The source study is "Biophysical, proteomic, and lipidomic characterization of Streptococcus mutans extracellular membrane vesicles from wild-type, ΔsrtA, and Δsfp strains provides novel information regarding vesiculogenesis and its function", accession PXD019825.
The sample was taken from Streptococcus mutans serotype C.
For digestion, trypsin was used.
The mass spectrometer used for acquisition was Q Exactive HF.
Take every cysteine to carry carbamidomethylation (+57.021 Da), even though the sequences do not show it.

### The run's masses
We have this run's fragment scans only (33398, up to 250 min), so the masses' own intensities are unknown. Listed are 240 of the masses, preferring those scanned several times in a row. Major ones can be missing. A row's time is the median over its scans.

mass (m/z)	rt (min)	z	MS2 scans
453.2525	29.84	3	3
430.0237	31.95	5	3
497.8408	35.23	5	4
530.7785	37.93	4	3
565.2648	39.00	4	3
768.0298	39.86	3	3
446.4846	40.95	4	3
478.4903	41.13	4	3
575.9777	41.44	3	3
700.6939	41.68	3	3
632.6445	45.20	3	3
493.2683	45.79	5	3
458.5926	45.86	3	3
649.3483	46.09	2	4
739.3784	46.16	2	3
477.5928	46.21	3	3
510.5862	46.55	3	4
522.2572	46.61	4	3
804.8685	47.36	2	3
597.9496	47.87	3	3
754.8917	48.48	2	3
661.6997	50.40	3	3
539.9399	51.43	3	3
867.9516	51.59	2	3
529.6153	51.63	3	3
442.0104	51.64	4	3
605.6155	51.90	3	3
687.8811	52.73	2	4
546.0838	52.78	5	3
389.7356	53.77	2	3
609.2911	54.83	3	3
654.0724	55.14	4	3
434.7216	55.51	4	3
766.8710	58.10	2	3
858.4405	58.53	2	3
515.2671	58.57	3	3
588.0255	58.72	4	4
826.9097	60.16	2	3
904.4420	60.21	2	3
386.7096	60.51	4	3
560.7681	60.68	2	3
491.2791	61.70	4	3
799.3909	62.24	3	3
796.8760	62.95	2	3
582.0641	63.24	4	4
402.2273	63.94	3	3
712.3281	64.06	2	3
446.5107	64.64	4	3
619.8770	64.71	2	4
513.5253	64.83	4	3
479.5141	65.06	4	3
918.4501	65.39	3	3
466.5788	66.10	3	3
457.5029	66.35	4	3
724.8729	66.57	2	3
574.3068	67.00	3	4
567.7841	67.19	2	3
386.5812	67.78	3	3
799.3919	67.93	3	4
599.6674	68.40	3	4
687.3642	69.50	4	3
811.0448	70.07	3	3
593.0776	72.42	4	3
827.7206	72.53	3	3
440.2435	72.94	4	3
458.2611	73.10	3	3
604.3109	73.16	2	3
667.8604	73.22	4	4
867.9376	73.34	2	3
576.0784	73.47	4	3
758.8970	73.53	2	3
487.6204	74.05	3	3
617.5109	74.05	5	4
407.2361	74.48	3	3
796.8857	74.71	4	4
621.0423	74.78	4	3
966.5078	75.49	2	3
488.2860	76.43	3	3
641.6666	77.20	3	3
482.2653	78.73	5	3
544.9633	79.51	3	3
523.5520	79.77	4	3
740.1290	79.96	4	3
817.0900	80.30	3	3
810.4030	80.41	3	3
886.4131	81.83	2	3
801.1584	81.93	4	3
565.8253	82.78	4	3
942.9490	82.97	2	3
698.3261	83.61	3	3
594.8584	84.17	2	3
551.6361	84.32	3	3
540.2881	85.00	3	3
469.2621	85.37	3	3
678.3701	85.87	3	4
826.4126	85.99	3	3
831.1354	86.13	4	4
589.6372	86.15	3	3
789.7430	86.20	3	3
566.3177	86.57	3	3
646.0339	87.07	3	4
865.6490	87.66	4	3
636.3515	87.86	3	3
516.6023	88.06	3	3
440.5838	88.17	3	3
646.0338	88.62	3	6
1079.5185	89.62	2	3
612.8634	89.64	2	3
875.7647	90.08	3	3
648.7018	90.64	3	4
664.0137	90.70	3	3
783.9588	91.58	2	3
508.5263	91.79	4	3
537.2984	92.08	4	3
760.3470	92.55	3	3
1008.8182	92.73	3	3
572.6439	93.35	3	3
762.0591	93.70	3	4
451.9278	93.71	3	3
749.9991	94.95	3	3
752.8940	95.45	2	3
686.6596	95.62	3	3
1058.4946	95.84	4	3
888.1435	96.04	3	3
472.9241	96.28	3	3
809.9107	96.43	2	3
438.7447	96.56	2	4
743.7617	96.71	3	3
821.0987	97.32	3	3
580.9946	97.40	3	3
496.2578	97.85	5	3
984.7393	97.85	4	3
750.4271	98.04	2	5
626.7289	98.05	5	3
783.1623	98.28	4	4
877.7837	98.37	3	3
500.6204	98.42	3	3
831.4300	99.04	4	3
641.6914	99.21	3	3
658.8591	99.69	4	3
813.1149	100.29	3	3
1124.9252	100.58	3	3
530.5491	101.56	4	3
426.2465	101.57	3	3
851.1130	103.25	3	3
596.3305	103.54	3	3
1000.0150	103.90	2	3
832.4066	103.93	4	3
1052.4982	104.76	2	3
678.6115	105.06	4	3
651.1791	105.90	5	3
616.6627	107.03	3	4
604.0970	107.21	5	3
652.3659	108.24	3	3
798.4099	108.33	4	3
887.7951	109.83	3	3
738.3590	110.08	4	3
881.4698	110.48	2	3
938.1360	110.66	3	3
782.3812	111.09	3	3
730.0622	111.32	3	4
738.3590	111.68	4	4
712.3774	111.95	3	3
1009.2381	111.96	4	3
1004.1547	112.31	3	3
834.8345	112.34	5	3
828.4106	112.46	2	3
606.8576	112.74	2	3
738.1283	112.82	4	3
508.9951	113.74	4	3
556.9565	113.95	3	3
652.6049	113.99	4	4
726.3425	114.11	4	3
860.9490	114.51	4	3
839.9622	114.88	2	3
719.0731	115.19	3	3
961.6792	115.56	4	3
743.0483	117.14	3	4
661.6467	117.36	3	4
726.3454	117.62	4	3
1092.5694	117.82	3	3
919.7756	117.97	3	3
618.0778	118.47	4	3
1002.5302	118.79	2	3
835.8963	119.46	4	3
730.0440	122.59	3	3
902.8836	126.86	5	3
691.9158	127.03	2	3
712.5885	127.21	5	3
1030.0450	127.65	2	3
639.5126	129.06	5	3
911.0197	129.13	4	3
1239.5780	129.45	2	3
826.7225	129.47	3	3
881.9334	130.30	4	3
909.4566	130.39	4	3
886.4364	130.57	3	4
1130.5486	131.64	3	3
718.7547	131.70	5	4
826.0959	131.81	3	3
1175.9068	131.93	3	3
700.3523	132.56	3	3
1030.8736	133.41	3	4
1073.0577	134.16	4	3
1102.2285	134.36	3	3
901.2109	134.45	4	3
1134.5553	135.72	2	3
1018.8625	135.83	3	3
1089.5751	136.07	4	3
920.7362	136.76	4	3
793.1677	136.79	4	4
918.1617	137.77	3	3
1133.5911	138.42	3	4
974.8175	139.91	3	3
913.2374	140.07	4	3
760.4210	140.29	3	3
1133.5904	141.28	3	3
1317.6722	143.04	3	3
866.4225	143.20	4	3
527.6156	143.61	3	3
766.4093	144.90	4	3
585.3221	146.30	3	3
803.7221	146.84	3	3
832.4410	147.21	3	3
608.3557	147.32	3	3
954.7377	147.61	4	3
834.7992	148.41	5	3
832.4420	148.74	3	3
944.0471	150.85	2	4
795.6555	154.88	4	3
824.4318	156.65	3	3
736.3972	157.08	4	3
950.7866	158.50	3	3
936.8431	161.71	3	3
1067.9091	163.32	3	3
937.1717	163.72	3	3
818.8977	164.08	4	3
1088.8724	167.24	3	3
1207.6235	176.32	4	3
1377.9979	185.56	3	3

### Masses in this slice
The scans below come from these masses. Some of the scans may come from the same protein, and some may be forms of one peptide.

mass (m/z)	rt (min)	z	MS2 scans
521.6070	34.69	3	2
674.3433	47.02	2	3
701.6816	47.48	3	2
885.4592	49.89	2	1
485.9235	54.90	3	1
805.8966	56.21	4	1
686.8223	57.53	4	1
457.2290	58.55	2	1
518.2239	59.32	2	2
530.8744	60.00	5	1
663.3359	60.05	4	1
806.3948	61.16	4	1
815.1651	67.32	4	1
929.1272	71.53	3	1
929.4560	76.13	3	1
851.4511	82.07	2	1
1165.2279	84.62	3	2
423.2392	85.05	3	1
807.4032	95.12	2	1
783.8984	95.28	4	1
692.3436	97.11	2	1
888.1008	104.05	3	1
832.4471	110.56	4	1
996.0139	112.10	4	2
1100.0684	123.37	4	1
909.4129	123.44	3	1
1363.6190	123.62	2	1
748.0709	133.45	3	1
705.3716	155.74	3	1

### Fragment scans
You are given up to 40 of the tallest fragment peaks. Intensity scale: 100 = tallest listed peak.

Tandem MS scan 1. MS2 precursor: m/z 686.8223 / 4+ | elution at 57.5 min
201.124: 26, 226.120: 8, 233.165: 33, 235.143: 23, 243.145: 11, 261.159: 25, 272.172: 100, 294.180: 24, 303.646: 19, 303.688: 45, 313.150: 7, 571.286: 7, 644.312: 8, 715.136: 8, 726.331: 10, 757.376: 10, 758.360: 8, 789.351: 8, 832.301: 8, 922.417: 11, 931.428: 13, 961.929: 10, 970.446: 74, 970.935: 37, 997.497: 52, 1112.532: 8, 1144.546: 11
Candidates, best first: {"VTTSSSNKPSSSYINRSDFDNYFK": "low"}
Source protein: Adhesin (IGS65_004350, A0AAX1K4J4), if the peptide is right
Peak labels:
- y16^2+, 970.446
- b2, 201.124
- y2, 294.180
- b21^2+, 1144.546
- y16-NH3^2+, 961.929
- y4, 571.286

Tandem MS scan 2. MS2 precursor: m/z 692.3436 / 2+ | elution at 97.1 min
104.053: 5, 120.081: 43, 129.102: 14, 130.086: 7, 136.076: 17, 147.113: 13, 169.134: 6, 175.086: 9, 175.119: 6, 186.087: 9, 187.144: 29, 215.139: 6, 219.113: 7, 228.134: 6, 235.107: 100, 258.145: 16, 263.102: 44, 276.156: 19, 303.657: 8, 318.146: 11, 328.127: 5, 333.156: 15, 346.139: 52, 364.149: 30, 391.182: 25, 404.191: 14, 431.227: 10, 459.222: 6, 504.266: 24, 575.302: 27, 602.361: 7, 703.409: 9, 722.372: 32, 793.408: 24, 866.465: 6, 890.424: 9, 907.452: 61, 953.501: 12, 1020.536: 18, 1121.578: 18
Candidates, best first: {"DFTINAFALDEK": "very high"}
Source protein: CCA-adding enzyme (cca, Q8DUL8)
Peak labels:
- a2, 235.107
- y8, 907.452
- b3-H2O, 346.139
- b2, 263.102
- imm. F, 120.081
- y6, 722.372
- b3, 364.149
- int. TI-CO, 187.144
- y5, 575.302
- y3, 391.182
- y7, 793.408
- y4, 504.266
- y2, 276.156
- y9, 1020.536
- y10, 1121.578
- y2-H2O, 258.145
- int. NAF, 333.156
- int. NAFA, 404.191
- y1-H2O, 129.102
- y1, 147.113
- int. NA, 186.087
- y8-NH3, 890.424
- y1-NH3, 130.086
- int. AF, 219.113
- int. TI, 215.139
- int. IN, 228.134
- b4-H2O, 459.222

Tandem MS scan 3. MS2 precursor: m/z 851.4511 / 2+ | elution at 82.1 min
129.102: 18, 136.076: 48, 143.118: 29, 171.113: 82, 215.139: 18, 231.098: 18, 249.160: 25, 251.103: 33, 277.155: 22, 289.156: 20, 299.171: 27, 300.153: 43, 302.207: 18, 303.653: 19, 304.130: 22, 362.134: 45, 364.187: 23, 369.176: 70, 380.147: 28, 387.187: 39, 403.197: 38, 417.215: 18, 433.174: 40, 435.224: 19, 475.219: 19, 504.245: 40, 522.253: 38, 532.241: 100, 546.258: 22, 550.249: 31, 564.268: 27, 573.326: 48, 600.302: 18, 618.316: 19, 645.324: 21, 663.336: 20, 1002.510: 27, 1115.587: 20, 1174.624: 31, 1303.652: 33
Candidates, best first: {"EITELITVNDPDTLK picked at isotope +1": "low"}
Source protein: CitMHS family transporter (IGS65_003165, A0AAX1K4B4), if the peptide is right
Peak labels:
- y5, 573.326
- y9, 1002.510
- y10, 1115.587
- y1-H2O, 129.102
- a2, 215.139

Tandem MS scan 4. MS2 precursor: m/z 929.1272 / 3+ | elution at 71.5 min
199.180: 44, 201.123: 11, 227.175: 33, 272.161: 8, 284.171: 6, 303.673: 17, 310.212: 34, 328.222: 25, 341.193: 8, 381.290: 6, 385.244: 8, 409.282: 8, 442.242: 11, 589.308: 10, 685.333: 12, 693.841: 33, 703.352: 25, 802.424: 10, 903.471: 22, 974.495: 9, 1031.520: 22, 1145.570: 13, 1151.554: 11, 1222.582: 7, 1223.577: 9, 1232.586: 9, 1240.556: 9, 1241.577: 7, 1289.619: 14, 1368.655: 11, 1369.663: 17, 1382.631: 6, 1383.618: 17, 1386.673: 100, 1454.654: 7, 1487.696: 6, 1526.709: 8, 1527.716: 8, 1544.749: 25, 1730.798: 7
Candidates, best first: {"LLTVAGNSANNWGTPGSNGATVNFTGHK": "very high"}
Source protein: Adhesin (IGS65_004350, A0AAX1K4J4)
Peak labels:
- y14, 1386.673
- a2, 199.180
- b3-H2O, 310.212
- b2, 227.175
- y14^2+, 693.841
- y16, 1544.749
- y6, 703.352
- b3, 328.222
- y10, 1031.520
- y8, 903.471
- y14-NH3, 1369.663
- y13, 1289.619
- y11, 1145.570
- y6-H2O, 685.333
- int. TV, 201.123
- y4, 442.242
- y14-H2O, 1368.655
- y7, 802.424
- y5, 589.308
- y9, 974.495
- y12, 1232.586
- int. LTVA, 385.244
- int. TVA, 272.161
- y16-NH3, 1527.716
- y3, 341.193
- b4-H2O, 409.282
- y16-H2O, 1526.709
- y17, 1730.798
- y2, 284.171

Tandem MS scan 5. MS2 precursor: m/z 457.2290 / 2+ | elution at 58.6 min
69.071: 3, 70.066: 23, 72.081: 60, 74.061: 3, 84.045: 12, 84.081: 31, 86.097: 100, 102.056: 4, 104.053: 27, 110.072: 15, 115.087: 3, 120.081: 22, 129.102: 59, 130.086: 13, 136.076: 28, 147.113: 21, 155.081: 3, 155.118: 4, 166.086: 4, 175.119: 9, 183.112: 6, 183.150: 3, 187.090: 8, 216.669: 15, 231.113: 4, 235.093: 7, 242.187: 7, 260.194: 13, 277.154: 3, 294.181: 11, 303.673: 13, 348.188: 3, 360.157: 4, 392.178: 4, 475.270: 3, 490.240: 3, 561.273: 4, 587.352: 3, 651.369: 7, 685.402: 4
Candidates, best first: {"MMDLYLK": "high"}
Source protein: Nucleoid-associated protein (IGS65_002840, A0AAX1K402)
Peak labels:
- imm. L/I, 86.097
- y1-H2O, 129.102
- imm. K-NH3, 84.081
- imm. Y, 136.076
- imm. M, 104.053
- y1, 147.113
- y2, 260.194
- y1-NH3, 130.086
- y2-H2O, 242.187
- a2, 235.093
- y5, 651.369
- int. MDL, 360.157

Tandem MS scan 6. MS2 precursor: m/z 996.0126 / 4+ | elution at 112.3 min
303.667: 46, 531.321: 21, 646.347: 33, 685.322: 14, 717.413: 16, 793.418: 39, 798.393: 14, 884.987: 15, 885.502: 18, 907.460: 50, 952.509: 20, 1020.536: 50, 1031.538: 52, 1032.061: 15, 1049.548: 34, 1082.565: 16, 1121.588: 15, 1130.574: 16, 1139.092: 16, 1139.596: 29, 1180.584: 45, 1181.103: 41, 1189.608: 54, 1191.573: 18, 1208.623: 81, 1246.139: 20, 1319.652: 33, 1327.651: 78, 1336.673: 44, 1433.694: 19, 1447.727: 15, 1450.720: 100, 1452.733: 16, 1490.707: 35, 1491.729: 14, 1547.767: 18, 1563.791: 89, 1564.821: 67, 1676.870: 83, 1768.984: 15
Candidates, best first: {"SKLTSSITSGSMFYLTNTSANIILNQSTLNFDANKAK": "very high"}
Source protein: Adhesin (IGS65_004350, A0AAX1K4J4)
Peak labels:
- y13, 1450.720
- y14, 1563.791
- y15, 1676.870
- y11, 1208.623
- b13, 1327.651
- y22^2+, 1189.608
- y19^2+, 1031.538
- y8, 907.460
- y9, 1020.536
- b12, 1180.584
- y12, 1336.673
- y22-NH3^2+, 1181.103
- y7, 793.418
- b14, 1490.707
- b11, 1049.548
- y6, 646.347
- y12-NH3, 1319.652
- y21^2+ iso1, 1139.596
- y5, 531.321
- y23^2+, 1246.139
- y17^2+, 952.509
- y13-NH3, 1433.694
- y11-NH3, 1191.573
- y21^2+, 1139.092
- b7, 717.413
- y21-NH3^2+, 1130.574
- y10, 1121.588

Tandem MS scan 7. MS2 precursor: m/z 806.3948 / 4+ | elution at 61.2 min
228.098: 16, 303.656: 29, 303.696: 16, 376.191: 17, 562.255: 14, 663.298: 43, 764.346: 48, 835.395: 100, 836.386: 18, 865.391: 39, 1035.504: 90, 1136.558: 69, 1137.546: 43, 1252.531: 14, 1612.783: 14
Candidates, best first: {"ASSSGSN(+0.98)GIFATDKATIYANKTSIATTADNSR picked at isotope +1": "high"}
Source protein: Adhesin (IGS65_004350, A0AAX1K4J4)
Peak labels:
- y8, 835.395
- y10, 1035.504
- y11, 1136.558
- y7, 764.346
- y6, 663.298
- b23^2+, 1137.546
- y3, 376.191
- b3-H2O, 228.098
- y5, 562.255
- y15, 1612.783

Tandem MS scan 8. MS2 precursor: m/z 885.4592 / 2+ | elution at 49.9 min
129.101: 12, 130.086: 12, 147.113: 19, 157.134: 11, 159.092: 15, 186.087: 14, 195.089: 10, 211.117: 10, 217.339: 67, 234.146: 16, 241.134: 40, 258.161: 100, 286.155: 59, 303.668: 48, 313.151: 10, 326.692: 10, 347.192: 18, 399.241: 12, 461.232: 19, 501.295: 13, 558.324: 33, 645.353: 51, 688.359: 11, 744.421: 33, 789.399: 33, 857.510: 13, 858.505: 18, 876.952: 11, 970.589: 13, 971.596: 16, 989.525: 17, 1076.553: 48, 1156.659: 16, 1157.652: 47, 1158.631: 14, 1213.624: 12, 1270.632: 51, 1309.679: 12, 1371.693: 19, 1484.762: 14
Candidates, best first: {"WVLTGHSTVTNLNAEK": "very high"}
Source protein: Adhesin (IGS65_004350, A0AAX1K4J4)
Peak labels:
- a2, 258.161
- b2, 286.155
- y12, 1270.632
- y10, 1076.553
- y7, 789.399
- y4, 461.232
- y1, 147.113
- y13, 1371.693
- y3, 347.192
- y9, 989.525
- imm. W, 159.092
- y14, 1484.762
- int. NA, 186.087
- y1-NH3, 130.086
- b12, 1309.679
- y1-H2O, 129.101
- y11, 1213.624
- b3, 399.241
- precursor-NH3^2+, 876.952
- y6, 688.359
- int. GH, 195.089
Likely co-fragmented peptide: LANGQQGEIIVSGPAVSK, charge 2, m/z 884.48; its peaks: y2 234.146, y6 558.324, y7 645.353, y8 744.421, y9 857.510, y10 970.589, y12 1156.659

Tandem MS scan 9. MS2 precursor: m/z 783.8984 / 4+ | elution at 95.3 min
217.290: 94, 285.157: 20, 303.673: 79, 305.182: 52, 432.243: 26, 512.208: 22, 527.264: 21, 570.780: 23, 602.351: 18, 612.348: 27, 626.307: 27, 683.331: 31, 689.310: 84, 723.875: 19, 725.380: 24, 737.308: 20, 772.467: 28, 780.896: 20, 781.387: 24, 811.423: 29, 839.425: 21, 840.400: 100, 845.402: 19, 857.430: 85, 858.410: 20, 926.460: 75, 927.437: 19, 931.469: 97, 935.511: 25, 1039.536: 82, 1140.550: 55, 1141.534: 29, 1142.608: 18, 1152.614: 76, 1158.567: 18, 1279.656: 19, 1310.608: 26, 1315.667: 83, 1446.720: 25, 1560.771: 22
Candidates, best first: {"QTLKGDVDVDSISTLNMYLLDKTNYTGK": "high"}
Source protein: Adhesin (IGS65_004350, A0AAX1K4J4)
Peak labels:
- b8-NH3, 840.400
- y16^2+, 931.469
- b8, 857.430
- y11, 1315.667
- y9, 1039.536
- y10, 1152.614
- y8, 926.460
- b11-H2O, 1140.550
- y3, 305.182
- y6, 683.331
- y7, 811.423
- b11-NH3, 1141.534
- b6-NH3, 626.307
- y12, 1446.720
- b7-NH3, 725.380
- b11-H2O^2+, 570.780
- y13, 1560.771
- b8-H2O, 839.425
- b10-H2O^2+, 527.264
- y13^2+, 780.896
- y12^2+, 723.875
- b11, 1158.567

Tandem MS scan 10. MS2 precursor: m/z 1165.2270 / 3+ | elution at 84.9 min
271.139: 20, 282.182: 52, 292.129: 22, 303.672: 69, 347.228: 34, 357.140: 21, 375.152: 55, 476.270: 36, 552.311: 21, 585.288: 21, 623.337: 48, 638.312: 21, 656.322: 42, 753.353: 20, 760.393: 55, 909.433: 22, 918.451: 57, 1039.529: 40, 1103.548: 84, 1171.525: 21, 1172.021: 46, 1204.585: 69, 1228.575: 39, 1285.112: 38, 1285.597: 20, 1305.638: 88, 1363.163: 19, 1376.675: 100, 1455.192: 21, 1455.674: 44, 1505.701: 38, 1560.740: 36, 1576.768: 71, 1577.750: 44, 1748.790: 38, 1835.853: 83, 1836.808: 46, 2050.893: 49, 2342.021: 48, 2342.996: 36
Candidates, best first: {"TASDPIANGVIIYQSQSGDAEATTGQSAHFELSK": "very high"}
Source protein: Adhesin (IGS65_004350, A0AAX1K4J4)
Peak labels:
- y13, 1376.675
- y12, 1305.638
- y10, 1103.548
- y18, 1835.853
- y15, 1576.768
- y11, 1204.585
- y8, 918.451
- y6, 760.393
- b4, 375.152
- int. PIA, 282.182
- y20, 2050.893
- y5, 623.337
- y22, 2342.021
- y22^2+ iso1, 1172.021
- b7, 656.322
- b11, 1039.529
- y14, 1505.701
- y17, 1748.790
- y4, 476.270
- y3, 347.228
- int. YQ, 292.129
- b10-NH3, 909.433
- int. PIANGV, 552.311
- b7-H2O, 638.312
- y28^2+, 1455.192
- b6, 585.288
- b4-H2O, 357.140
- y22^2+, 1171.525
- y14^2+, 753.353
- int. NGV, 271.139

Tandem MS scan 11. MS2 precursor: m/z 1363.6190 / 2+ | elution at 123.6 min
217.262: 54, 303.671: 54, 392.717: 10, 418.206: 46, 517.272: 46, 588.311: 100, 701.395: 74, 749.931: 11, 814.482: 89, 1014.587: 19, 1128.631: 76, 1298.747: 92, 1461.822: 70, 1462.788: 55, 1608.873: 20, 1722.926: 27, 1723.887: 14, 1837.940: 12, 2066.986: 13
Candidates, best first: {"SGDDNNGDNDNFYGINSILLAVNER": "very high"}
Source protein: Adhesin (IGS65_004350, A0AAX1K4J4)
Peak labels:
- y5, 588.311
- y12, 1298.747
- y7, 814.482
- y10, 1128.631
- y6, 701.395
- y13, 1461.822
- y3, 418.206
- y4, 517.272
- y15, 1722.926
- y14, 1608.873
- y9, 1014.587
- y18, 2066.986
- y16, 1837.940

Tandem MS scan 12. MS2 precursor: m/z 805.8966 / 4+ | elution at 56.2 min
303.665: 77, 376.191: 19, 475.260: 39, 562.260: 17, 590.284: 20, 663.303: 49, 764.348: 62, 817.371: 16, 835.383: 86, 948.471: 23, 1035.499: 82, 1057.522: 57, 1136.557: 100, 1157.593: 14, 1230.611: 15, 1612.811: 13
Candidates, best first: {"ASSSGSNGIFATDKATIYANKTSIATTADNSR": "high"}
Source protein: Adhesin (IGS65_004350, A0AAX1K4J4)
Peak labels:
- y11, 1136.557
- y8, 835.383
- y10, 1035.499
- y7, 764.348
- y6, 663.303
- y9, 948.471
- y3, 376.191
- y5, 562.260
- y8-H2O, 817.371
- y23^2+, 1230.611
- y15, 1612.811

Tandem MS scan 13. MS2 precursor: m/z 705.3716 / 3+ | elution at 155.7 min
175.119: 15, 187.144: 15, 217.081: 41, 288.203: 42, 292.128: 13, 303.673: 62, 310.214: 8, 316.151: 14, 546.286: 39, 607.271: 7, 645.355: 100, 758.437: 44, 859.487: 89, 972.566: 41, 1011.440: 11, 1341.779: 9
Candidates, best first: {"TDVYQYSATLLTLVEELR": "very high"}
Source protein: CCA-adding enzyme (cca, Q8DUL8)
Peak labels:
- y5, 645.355
- y7, 859.487
- y6, 758.437
- y2, 288.203
- y8, 972.566
- b2, 217.081
- y4, 546.286
- y1, 175.119
- b3, 316.151
- int. YQ, 292.128
- b9-H2O, 1011.440
- b5, 607.271

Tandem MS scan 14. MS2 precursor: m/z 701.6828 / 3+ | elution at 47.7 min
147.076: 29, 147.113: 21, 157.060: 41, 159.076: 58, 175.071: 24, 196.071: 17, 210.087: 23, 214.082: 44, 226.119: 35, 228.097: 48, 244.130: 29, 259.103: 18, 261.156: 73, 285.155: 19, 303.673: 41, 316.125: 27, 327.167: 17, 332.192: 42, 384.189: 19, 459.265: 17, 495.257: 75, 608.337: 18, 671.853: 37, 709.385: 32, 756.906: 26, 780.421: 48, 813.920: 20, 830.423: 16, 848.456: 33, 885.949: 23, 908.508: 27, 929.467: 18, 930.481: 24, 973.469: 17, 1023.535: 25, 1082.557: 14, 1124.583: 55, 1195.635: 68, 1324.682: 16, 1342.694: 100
Candidates, best first: {"ASSSGSNGIFATDKATIYANK": "very high"}
Source protein: Adhesin (IGS65_004350, A0AAX1K4J4)
Peak labels:
- y12, 1342.694
- y4, 495.257
- y2, 261.156
- y11, 1195.635
- b2, 159.076
- y10, 1124.583
- b3-H2O, 228.097
- y7, 780.421
- y3, 332.192
- int. SS-H2O, 157.060
- y12^2+, 671.853
- y6, 709.385
- int. SS-CO, 147.076
- y2-NH3, 244.130
- y8, 908.508
- int. GSNG, 316.125
- y14^2+, 756.906
- y9, 1023.535
- int. SS, 175.071
- y17^2+, 885.949
- y1, 147.113
- y15^2+, 813.920
- int. NGI, 285.155
- y18^2+, 929.467
- y5, 608.337
- int. GSN, 259.103
- y12-H2O, 1324.682

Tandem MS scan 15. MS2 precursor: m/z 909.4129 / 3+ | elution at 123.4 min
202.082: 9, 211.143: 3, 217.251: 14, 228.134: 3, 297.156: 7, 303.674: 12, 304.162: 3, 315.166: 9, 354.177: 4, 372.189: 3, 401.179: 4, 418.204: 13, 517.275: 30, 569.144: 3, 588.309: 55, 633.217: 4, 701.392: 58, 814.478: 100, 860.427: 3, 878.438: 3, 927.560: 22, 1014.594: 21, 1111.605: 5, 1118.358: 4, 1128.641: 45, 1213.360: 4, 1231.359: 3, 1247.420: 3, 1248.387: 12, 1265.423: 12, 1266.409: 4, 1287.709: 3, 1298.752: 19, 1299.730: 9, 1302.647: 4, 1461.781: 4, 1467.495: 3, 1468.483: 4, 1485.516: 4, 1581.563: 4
The same neutral mass as scan 11, in a different charge state and at about the same time. Shared peaks include that scan's y3, y4, y5, y6, y7, y9, y10 and y12.
Candidates, best first: {"SGDDNNGDNDNFYGINSILLAVNER": "very high"}
Source protein: Adhesin (IGS65_004350, A0AAX1K4J4)
Peak labels:
- y7, 814.478
- y6, 701.392
- y5, 588.309
- y10, 1128.641
- y4, 517.275
- y8, 927.560
- y9, 1014.594
- y12, 1298.752
- y3, 418.204
- b12-NH3, 1248.387
- b12, 1265.423
- int. NS, 202.082
- int. INS, 315.166
- int. INS-H2O, 297.156
- y10-NH3, 1111.605
- b14-NH3, 1468.483
- b14, 1485.516
- y3-NH3, 401.179
- b15-NH3, 1581.563
- b11, 1118.358
- int. GINS, 372.189
- int. IN, 228.134
- y2, 304.162
- b12-H2O, 1247.420
- b14-H2O, 1467.495

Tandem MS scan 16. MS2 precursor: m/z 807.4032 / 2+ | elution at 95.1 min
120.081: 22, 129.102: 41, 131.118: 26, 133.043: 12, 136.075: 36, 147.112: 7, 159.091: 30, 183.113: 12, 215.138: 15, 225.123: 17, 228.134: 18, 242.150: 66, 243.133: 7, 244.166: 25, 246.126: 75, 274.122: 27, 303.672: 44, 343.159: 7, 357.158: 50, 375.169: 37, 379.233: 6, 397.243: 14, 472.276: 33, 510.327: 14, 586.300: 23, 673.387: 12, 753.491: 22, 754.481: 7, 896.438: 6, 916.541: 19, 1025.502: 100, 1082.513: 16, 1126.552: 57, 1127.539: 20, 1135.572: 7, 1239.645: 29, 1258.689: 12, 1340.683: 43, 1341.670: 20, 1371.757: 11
Candidates, best first: {"CLTITPNLDTYFR": "high"}
Source protein: Nucleoid-associated protein (IGS65_002840, A0AAX1K402)
Peak labels:
- y8, 1025.502
- a2, 246.126
- y9, 1126.552
- b3-H2O, 357.158
- y11, 1340.683
- b3, 375.169
- imm. Y, 136.075
- y10, 1239.645
- b2, 274.122
- y4, 586.300
- imm. F, 120.081
- int. NL, 228.134
- int. LT, 215.138
- a1, 133.043
- int. NLD, 343.159

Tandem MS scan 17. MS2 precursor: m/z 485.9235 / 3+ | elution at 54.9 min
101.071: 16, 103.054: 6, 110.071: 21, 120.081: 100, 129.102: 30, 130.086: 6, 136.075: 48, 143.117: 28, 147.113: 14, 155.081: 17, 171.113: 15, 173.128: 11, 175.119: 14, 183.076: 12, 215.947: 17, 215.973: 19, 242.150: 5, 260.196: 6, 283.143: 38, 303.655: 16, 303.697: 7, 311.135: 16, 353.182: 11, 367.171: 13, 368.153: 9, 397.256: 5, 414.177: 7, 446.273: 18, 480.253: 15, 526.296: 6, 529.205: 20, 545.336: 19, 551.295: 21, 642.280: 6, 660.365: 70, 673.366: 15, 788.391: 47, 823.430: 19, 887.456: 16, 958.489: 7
Candidates, best first: {"QAQGLAVDFEHIK": "very high"}
Source protein: CCA-adding enzyme (cca, Q8DUL8)
Peak labels:
- imm. F, 120.081
- y6, 788.391
- y1-H2O, 129.102
- int. GL-CO, 143.117
- b6-H2O, 551.295
- imm. H, 110.071
- int. DFEH, 529.205
- b3-NH3, 311.135
- a1, 101.071
- y7, 887.456
- y5, 673.366
- precursor-NH3^3+, 480.253
- int. GL, 171.113
- y1, 147.113
- b4-H2O, 367.171
- b2-NH3, 183.076
- b4-NH3, 368.153
- int. FEH, 414.177
- y8, 958.489
- y2, 260.196
- y4, 526.296
- y1-NH3, 130.086
- y3, 397.256
- int. GLA, 242.150
Likely co-fragmented peptide: FYDVTLGR, charge 2, m/z 485.75; its peaks: y1 175.119, y4 446.273, y5 545.336, y6 660.365, y7 823.430

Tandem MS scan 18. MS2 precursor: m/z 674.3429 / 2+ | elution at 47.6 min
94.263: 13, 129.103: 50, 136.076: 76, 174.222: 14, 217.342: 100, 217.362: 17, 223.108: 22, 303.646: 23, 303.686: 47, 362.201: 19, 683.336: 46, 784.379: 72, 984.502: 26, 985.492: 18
Candidates, best first: {"YSLTVTGTYSQK": "high"}
Source protein: Adhesin (IGS65_004350, A0AAX1K4J4)
Peak labels:
- imm. Y, 136.076
- y7, 784.379
- y1-H2O, 129.103
- y6, 683.336
- y9, 984.502
- a2, 223.108
- y3, 362.201

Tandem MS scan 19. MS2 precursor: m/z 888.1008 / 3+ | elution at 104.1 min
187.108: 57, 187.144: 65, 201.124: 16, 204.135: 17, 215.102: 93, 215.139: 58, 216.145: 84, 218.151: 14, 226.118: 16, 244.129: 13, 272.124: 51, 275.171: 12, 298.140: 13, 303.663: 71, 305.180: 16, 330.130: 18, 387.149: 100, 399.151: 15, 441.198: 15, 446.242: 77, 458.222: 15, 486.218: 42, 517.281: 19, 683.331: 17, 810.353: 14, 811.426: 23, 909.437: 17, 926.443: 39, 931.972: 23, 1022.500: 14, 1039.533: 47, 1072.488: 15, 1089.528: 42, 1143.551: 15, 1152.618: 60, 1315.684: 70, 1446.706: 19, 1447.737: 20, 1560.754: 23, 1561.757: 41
Relative to scan 9, this peptide measures about 470.28 Da lighter. Recurring here: that scan's y6, y7, y8, y9, y10, y11, y12 and y13. Moved by the same mass: scan 9's b8 to 387.149 (b4 here).
Candidates, best first: {"GDVDVDSISTLNMYLLDKTNYTGK": "very high"}
Source protein: Adhesin (IGS65_004350, A0AAX1K4J4)
Peak labels:
- b4, 387.149
- int. DV, 215.102
- y11, 1315.684
- int. TL-CO, 187.144
- y10, 1152.618
- int. TL, 215.139
- y2-NH3, 187.108
- b3, 272.124
- y9, 1039.533
- b5, 486.218
- y13 iso1, 1561.757
- y8, 926.443
- y7, 811.426
- y13, 1560.754
- y12, 1446.706
- int. DVD, 330.130
- y6, 683.331
- y8-NH3, 909.437
- y2, 204.135
- int. SI, 201.124
- y3, 305.180
- a5, 458.222
- y9-NH3, 1022.500
- a3, 244.129

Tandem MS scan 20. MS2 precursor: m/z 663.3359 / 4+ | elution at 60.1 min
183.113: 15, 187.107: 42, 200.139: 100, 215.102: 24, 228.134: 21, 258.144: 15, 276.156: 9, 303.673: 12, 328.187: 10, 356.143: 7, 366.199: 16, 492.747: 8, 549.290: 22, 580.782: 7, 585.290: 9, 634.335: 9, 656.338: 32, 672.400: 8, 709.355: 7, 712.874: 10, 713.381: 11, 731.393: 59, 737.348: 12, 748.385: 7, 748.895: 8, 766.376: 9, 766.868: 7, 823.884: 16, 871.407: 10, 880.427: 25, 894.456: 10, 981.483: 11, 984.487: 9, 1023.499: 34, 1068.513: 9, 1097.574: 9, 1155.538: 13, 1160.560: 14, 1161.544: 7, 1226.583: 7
Candidates, best first: {"DVLLGHPIHDVDIASSSYPEETKK": "high"}
Source protein: CCA-adding enzyme (cca, Q8DUL8)
Peak labels:
- y6, 731.393
- a2, 187.107
- b12^2+, 656.338
- b2, 215.102
- b10^2+, 549.290
- y6^2+, 366.199
- y10, 1155.538
- y20^3+, 737.348
- y6-H2O, 713.381
- y8, 981.483
- y7, 894.456
- b3, 328.187
- b13^2+, 712.874
- y9, 1068.513
- y5, 634.335
- b10, 1097.574
- int. PEE, 356.143
- y11, 1226.583
- b14^2+, 748.385

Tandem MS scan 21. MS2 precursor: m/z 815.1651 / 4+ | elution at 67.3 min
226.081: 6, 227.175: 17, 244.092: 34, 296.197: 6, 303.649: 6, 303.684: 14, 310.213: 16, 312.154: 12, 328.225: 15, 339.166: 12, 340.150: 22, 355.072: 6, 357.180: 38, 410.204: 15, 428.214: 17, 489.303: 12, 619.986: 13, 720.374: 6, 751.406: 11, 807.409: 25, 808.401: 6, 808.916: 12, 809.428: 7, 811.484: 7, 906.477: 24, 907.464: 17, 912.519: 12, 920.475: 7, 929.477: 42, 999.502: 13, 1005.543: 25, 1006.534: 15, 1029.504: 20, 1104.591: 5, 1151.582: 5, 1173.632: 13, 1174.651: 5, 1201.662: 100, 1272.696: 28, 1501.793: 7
Candidates, best first: {"LLTVAGNSANNWGTPGSN(+0.98)GATVNFTGHKQTLK picked at isotope +1": "high"}
Source protein: Adhesin (IGS65_004350, A0AAX1K4J4)
Peak labels:
- y18^2+, 929.477
- int. N(+0.98)GA, 244.092
- y11, 1272.696
- b2, 227.175
- b3-H2O, 310.213
- b3, 328.225
- y20-H2O^2+, 999.502
- y10, 1173.632
- y18^3+, 619.986
- y8, 912.519
- y4, 489.303
- y15^2+, 808.916
- y14^2+, 751.406
- y14, 1501.793
- y18-H2O^2+, 920.475
- y7, 811.484

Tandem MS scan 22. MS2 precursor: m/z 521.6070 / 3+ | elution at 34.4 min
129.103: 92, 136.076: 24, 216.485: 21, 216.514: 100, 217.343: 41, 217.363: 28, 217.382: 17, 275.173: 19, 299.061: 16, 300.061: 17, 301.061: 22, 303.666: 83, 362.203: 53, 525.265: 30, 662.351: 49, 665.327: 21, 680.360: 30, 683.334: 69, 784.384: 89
Relative to scan 18, this peptide measures about 215.13 Da heavier. Shared peaks include scan 18's y3, y6 and y7.
Candidates, best first: {"SKYSLTVTGTYSQK": "high"}
Source protein: Adhesin (IGS65_004350, A0AAX1K4J4)
Peak labels:
- y1-H2O, 129.103
- y7, 784.384
- y6, 683.334
- y3, 362.203
- b6-H2O, 662.351
- y4, 525.265
- b6, 680.360
- imm. Y, 136.076
- y6-H2O, 665.327
- y2, 275.173

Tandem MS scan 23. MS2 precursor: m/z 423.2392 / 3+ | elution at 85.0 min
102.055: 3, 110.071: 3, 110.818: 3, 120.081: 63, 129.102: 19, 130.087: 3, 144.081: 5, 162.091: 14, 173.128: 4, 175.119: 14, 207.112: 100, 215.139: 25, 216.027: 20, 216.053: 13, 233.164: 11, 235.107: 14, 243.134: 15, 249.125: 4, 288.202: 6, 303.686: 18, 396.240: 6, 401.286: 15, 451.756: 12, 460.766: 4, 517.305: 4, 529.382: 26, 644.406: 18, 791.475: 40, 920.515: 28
Candidates, best first: {"SFIEFDKLLR": "very high"}
Source protein: CCA-adding enzyme (cca, Q8DUL8)
Peak labels:
- a2, 207.112
- imm. F, 120.081
- y6, 791.475
- y7, 920.515
- y4, 529.382
- int. IE-CO, 215.139
- y5, 644.406
- y3, 401.286
- int. IE, 243.134
- b2, 235.107
- y1, 175.119
- y7-H2O^2+, 451.756
- y6^2+, 396.240
- y2, 288.202
- y7^2+, 460.766
- y8^2+, 517.305
- imm. E, 102.055

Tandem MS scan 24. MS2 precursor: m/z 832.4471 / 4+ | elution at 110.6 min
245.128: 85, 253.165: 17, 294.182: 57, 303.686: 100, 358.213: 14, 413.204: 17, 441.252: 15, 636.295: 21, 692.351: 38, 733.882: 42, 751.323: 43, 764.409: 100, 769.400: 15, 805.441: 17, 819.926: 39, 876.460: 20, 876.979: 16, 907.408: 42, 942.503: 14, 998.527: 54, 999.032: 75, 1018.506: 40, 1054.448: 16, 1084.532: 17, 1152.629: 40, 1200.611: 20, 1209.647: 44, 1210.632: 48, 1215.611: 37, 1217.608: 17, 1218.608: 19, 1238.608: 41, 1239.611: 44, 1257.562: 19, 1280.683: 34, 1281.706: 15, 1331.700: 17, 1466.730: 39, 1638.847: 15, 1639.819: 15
Candidates, best first: none found

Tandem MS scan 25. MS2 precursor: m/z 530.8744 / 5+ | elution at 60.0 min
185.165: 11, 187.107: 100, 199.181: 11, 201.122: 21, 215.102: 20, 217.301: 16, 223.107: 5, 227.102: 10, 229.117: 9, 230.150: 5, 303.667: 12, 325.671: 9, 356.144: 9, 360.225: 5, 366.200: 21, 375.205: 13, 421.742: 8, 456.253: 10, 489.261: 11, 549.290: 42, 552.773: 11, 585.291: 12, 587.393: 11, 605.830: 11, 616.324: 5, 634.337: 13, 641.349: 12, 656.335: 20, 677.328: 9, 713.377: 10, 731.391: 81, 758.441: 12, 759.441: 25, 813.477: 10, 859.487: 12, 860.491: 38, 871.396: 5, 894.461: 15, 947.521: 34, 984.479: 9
Same neutral mass as scan 20, at another charge and at about the same time. The peaks in common include that scan's b2, b10^2+, b12^2+, y5, y6, y6^2+ and y7.
Candidates, best first: {"DVLLGHPIHDVDIASSSYPEETKK": "high"}
Source protein: CCA-adding enzyme (cca, Q8DUL8)
Peak labels:
- a2, 187.107
- y6, 731.391
- b10^2+, 549.290
- y6^2+, 366.200
- int. DI-CO, 201.122
- b2, 215.102
- b12^2+, 656.335
- y7, 894.461
- y5, 634.337
- y6-H2O, 713.377
- int. PE, 227.102
- int. PEE, 356.144
- int. DI, 229.117
- int. PIHDVD, 677.328
- int. TK, 230.150
- y5-H2O, 616.324

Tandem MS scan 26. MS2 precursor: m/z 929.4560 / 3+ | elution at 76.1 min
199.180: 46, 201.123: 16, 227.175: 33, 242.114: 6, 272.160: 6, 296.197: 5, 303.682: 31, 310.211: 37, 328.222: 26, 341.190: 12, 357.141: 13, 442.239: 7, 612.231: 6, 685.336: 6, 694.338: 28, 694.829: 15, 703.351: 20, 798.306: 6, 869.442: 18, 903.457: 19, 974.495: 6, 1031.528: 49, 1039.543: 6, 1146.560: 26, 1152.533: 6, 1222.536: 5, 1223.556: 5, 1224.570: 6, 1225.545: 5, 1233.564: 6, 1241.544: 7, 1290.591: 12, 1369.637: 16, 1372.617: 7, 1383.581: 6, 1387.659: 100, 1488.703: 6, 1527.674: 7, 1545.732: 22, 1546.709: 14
Against scan 4, the neutral mass is about 0.99 Da heavier. Recurring here: that scan's b2, b3, y3, y4, y6, y8, y9 and y10. Moved by the same mass, divided by the ion's charge: that scan's y11 to 1146.560, y12 to 1233.564, y13 to 1290.591, y14 to 1387.659, y14^2+ to 694.338.
Candidates, best first: {"LLTVAGNSANNWGTPGSN(+0.98)GATVNFTGHK": "very high"}
Source protein: Adhesin (IGS65_004350, A0AAX1K4J4)
Peak labels:
- y14, 1387.659
- y10, 1031.528
- a2, 199.180
- b3-H2O, 310.211
- b2, 227.175
- y14^2+, 694.338
- y11, 1146.560
- b3, 328.222
- y16, 1545.732
- y6, 703.351
- y8, 903.457
- y14-H2O, 1369.637
- int. TV, 201.123
- int. PGSN(+0.98), 357.141
- y13, 1290.591
- y3, 341.190
- y4, 442.239
- y12, 1233.564
- y15, 1488.703
- int. PGS, 242.114
- int. TVA, 272.160
- y9, 974.495
- y6-H2O, 685.336

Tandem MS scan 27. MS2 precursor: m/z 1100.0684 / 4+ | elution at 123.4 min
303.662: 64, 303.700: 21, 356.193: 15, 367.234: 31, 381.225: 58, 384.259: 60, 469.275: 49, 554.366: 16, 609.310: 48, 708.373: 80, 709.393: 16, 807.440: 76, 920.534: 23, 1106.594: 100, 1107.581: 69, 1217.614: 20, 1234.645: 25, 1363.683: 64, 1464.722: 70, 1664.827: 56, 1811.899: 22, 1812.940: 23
Candidates, best first: unknown

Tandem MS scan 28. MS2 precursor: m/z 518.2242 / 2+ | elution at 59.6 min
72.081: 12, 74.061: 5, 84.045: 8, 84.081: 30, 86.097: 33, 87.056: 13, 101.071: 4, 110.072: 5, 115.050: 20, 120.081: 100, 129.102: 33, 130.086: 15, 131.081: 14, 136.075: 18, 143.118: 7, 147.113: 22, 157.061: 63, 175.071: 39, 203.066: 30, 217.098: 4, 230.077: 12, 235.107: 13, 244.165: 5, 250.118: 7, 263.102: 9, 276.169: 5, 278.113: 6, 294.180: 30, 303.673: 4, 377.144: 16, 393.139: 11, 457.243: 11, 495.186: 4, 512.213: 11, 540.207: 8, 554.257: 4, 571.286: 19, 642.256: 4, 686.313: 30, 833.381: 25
Candidates, best first: {"SDFDNYFK": "very high"}
Source protein: Adhesin (IGS65_004350, A0AAX1K4J4)
Peak labels:
- imm. F, 120.081
- a2, 175.071
- y1-H2O, 129.102
- y2, 294.180
- b2, 203.066
- y5, 686.313
- imm. K-NH3, 84.081
- y6, 833.381
- y1, 147.113
- y4, 571.286
- imm. Y, 136.075
- int. FDN, 377.144
- y1-NH3, 130.086
- imm. N, 87.056
- int. DF-CO, 235.107
- int. DN, 230.077
- y3, 457.243
- int. DNY, 393.139
- int. DF, 263.102
- int. FDNY, 540.207
- int. NY-CO, 250.118
- int. NY, 278.113
- y2-H2O, 276.169
- y4-NH3, 554.257

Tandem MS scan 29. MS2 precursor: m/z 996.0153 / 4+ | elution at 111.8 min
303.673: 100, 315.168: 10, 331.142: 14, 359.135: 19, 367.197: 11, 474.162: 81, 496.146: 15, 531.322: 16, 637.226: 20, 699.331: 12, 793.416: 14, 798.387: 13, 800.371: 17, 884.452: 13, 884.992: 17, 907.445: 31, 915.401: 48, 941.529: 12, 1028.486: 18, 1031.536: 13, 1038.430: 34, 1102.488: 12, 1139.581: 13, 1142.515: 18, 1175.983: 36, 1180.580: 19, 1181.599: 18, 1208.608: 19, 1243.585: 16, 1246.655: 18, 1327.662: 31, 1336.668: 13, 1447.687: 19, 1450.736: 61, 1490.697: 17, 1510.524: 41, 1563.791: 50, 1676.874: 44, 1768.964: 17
Same precursor as scan 6. Shared peaks include scan 6's y7, y8, y11, y12, y13, y14, y15 and y19^2+.
Candidates, best first: {"SKLTSSITSGSMFYLTNTSANIILNQSTLNFDANKAK": "high"}
Source protein: Adhesin (IGS65_004350, A0AAX1K4J4)
Peak labels:
- y13, 1450.736
- y14, 1563.791
- y15, 1676.874
- y8, 907.445
- b13, 1327.662
- y11, 1208.608
- b12, 1180.580
- b14, 1490.697
- y5, 531.322
- y7, 793.416
- y12, 1336.668
- y19^2+, 1031.536
- y6-NH3^2+, 315.168

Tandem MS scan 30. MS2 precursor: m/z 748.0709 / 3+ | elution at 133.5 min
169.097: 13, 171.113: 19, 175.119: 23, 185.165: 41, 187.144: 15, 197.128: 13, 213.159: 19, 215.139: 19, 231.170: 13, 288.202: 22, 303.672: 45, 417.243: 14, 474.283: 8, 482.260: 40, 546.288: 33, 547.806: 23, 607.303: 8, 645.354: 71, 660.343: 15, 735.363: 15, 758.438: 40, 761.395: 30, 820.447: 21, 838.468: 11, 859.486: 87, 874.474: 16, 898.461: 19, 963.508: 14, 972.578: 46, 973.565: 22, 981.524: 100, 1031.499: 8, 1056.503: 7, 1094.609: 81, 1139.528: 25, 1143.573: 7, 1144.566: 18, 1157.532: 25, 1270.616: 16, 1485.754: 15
Relative to scan 13, this peptide measures about 128.10 Da heavier. Recurring here: that scan's y1, y2, y4, y5, y6, y7 and y8. Moved by the same mass: scan 13's b5 to 735.363 (b6 here).
Candidates, best first: {"KTDVYQYSATLLTLVEELR": "very high"}
Source protein: CCA-adding enzyme (cca, Q8DUL8)
Peak labels:
- y7, 859.486
- y5, 645.354
- y8, 972.578
- int. LV-CO, 185.165
- y6, 758.438
- y4, 546.288
- b10-H2O, 1139.528
- b10, 1157.532
- y1, 175.119
- y2, 288.202
- int. LV, 213.159
- int. TL, 215.139
- b11, 1270.616
- b6, 735.363
- int. TL-CO, 187.144
- y3, 417.243
- int. TL-H2O, 197.128
- b5, 607.303
- b9, 1056.503
Likely co-fragmented peptide: IMREEFDKIGAVEMLAPALLTADLWR, charge 4, m/z 747.90; its peaks: y3 474.283, y5 660.343, y6 761.395, y7 874.474

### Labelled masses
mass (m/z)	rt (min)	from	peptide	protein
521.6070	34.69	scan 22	SKYSLTVTGTYSQK	Adhesin (A0AAX1K4J4)
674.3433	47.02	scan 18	YSLTVTGTYSQK	Adhesin (A0AAX1K4J4)
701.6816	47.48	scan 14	ASSSGSNGIFATDKATIYANK	Adhesin (A0AAX1K4J4)
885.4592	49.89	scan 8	WVLTGHSTVTNLNAEK	Adhesin (A0AAX1K4J4)
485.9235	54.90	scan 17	QAQGLAVDFEHIK	cca
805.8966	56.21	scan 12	ASSSGSNGIFATDKATIYANKTSIATTADNSR	Adhesin (A0AAX1K4J4)
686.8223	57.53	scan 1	VTTSSSNKPSSSYINRSDFDNYFK (uncertain)	Adhesin (A0AAX1K4J4), if the peptide is right
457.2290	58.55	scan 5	MMDLYLK	Nucleoid-associated protein (A0AAX1K402)
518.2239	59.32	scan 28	SDFDNYFK	Adhesin (A0AAX1K4J4)
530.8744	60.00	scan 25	DVLLGHPIHDVDIASSSYPEETKK	cca
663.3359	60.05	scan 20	DVLLGHPIHDVDIASSSYPEETKK	cca
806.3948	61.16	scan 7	ASSSGSN(+0.98)GIFATDKATIYANKTSIATTADNSR picked at isotope +1	Adhesin (A0AAX1K4J4)
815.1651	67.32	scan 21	LLTVAGNSANNWGTPGSN(+0.98)GATVNFTGHKQTLK picked at isotope +1	Adhesin (A0AAX1K4J4)
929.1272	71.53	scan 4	LLTVAGNSANNWGTPGSNGATVNFTGHK	Adhesin (A0AAX1K4J4)
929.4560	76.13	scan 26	LLTVAGNSANNWGTPGSN(+0.98)GATVNFTGHK	Adhesin (A0AAX1K4J4)
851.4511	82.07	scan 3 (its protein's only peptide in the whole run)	EITELITVNDPDTLK picked at isotope +1 (uncertain)	CitMHS family transporter (A0AAX1K4B4), if the peptide is right (rests on one peptide)
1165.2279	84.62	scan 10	TASDPIANGVIIYQSQSGDAEATTGQSAHFELSK	Adhesin (A0AAX1K4J4)
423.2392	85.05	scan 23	SFIEFDKLLR	cca
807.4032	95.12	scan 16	CLTITPNLDTYFR	Nucleoid-associated protein (A0AAX1K402)
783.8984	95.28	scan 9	QTLKGDVDVDSISTLNMYLLDKTNYTGK	Adhesin (A0AAX1K4J4)
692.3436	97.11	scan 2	DFTINAFALDEK	cca
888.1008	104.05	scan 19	GDVDVDSISTLNMYLLDKTNYTGK	Adhesin (A0AAX1K4J4)
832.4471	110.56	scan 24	unknown	-
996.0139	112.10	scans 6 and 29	SKLTSSITSGSMFYLTNTSANIILNQSTLNFDANKAK	Adhesin (A0AAX1K4J4)
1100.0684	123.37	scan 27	unknown	-
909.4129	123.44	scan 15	SGDDNNGDNDNFYGINSILLAVNER	Adhesin (A0AAX1K4J4)
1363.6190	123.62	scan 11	SGDDNNGDNDNFYGINSILLAVNER	Adhesin (A0AAX1K4J4)
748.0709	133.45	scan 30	KTDVYQYSATLLTLVEELR	cca
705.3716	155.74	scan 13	TDVYQYSATLLTLVEELR	cca

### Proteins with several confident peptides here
- Scans 2, 13, 17, 20, 23, 25 and 30: 6 peptides of CCA-adding enzyme (cca, Q8DUL8). These scans cover residues 36-59, 117-128, 200-209 and 305-336 of its 401 residues.
- Scans 4, 6, 7, 8, 9, 10, 11, 12, 14, 15, 18, 19, 21, 22, 26, 28 and 29: 13 peptides of Adhesin (IGS65_004350, A0AAX1K4J4). These scans cover residues 108-132, 144-175, 272-398, 425-440, 467-480 and 497-504 of its 518 residues. Scan 1 may belong here too.
- Scans 5 and 16: 2 peptides of Nucleoid-associated protein (IGS65_002840, A0AAX1K402). These scans cover residues 1-7 and 27-39 of its 325 residues.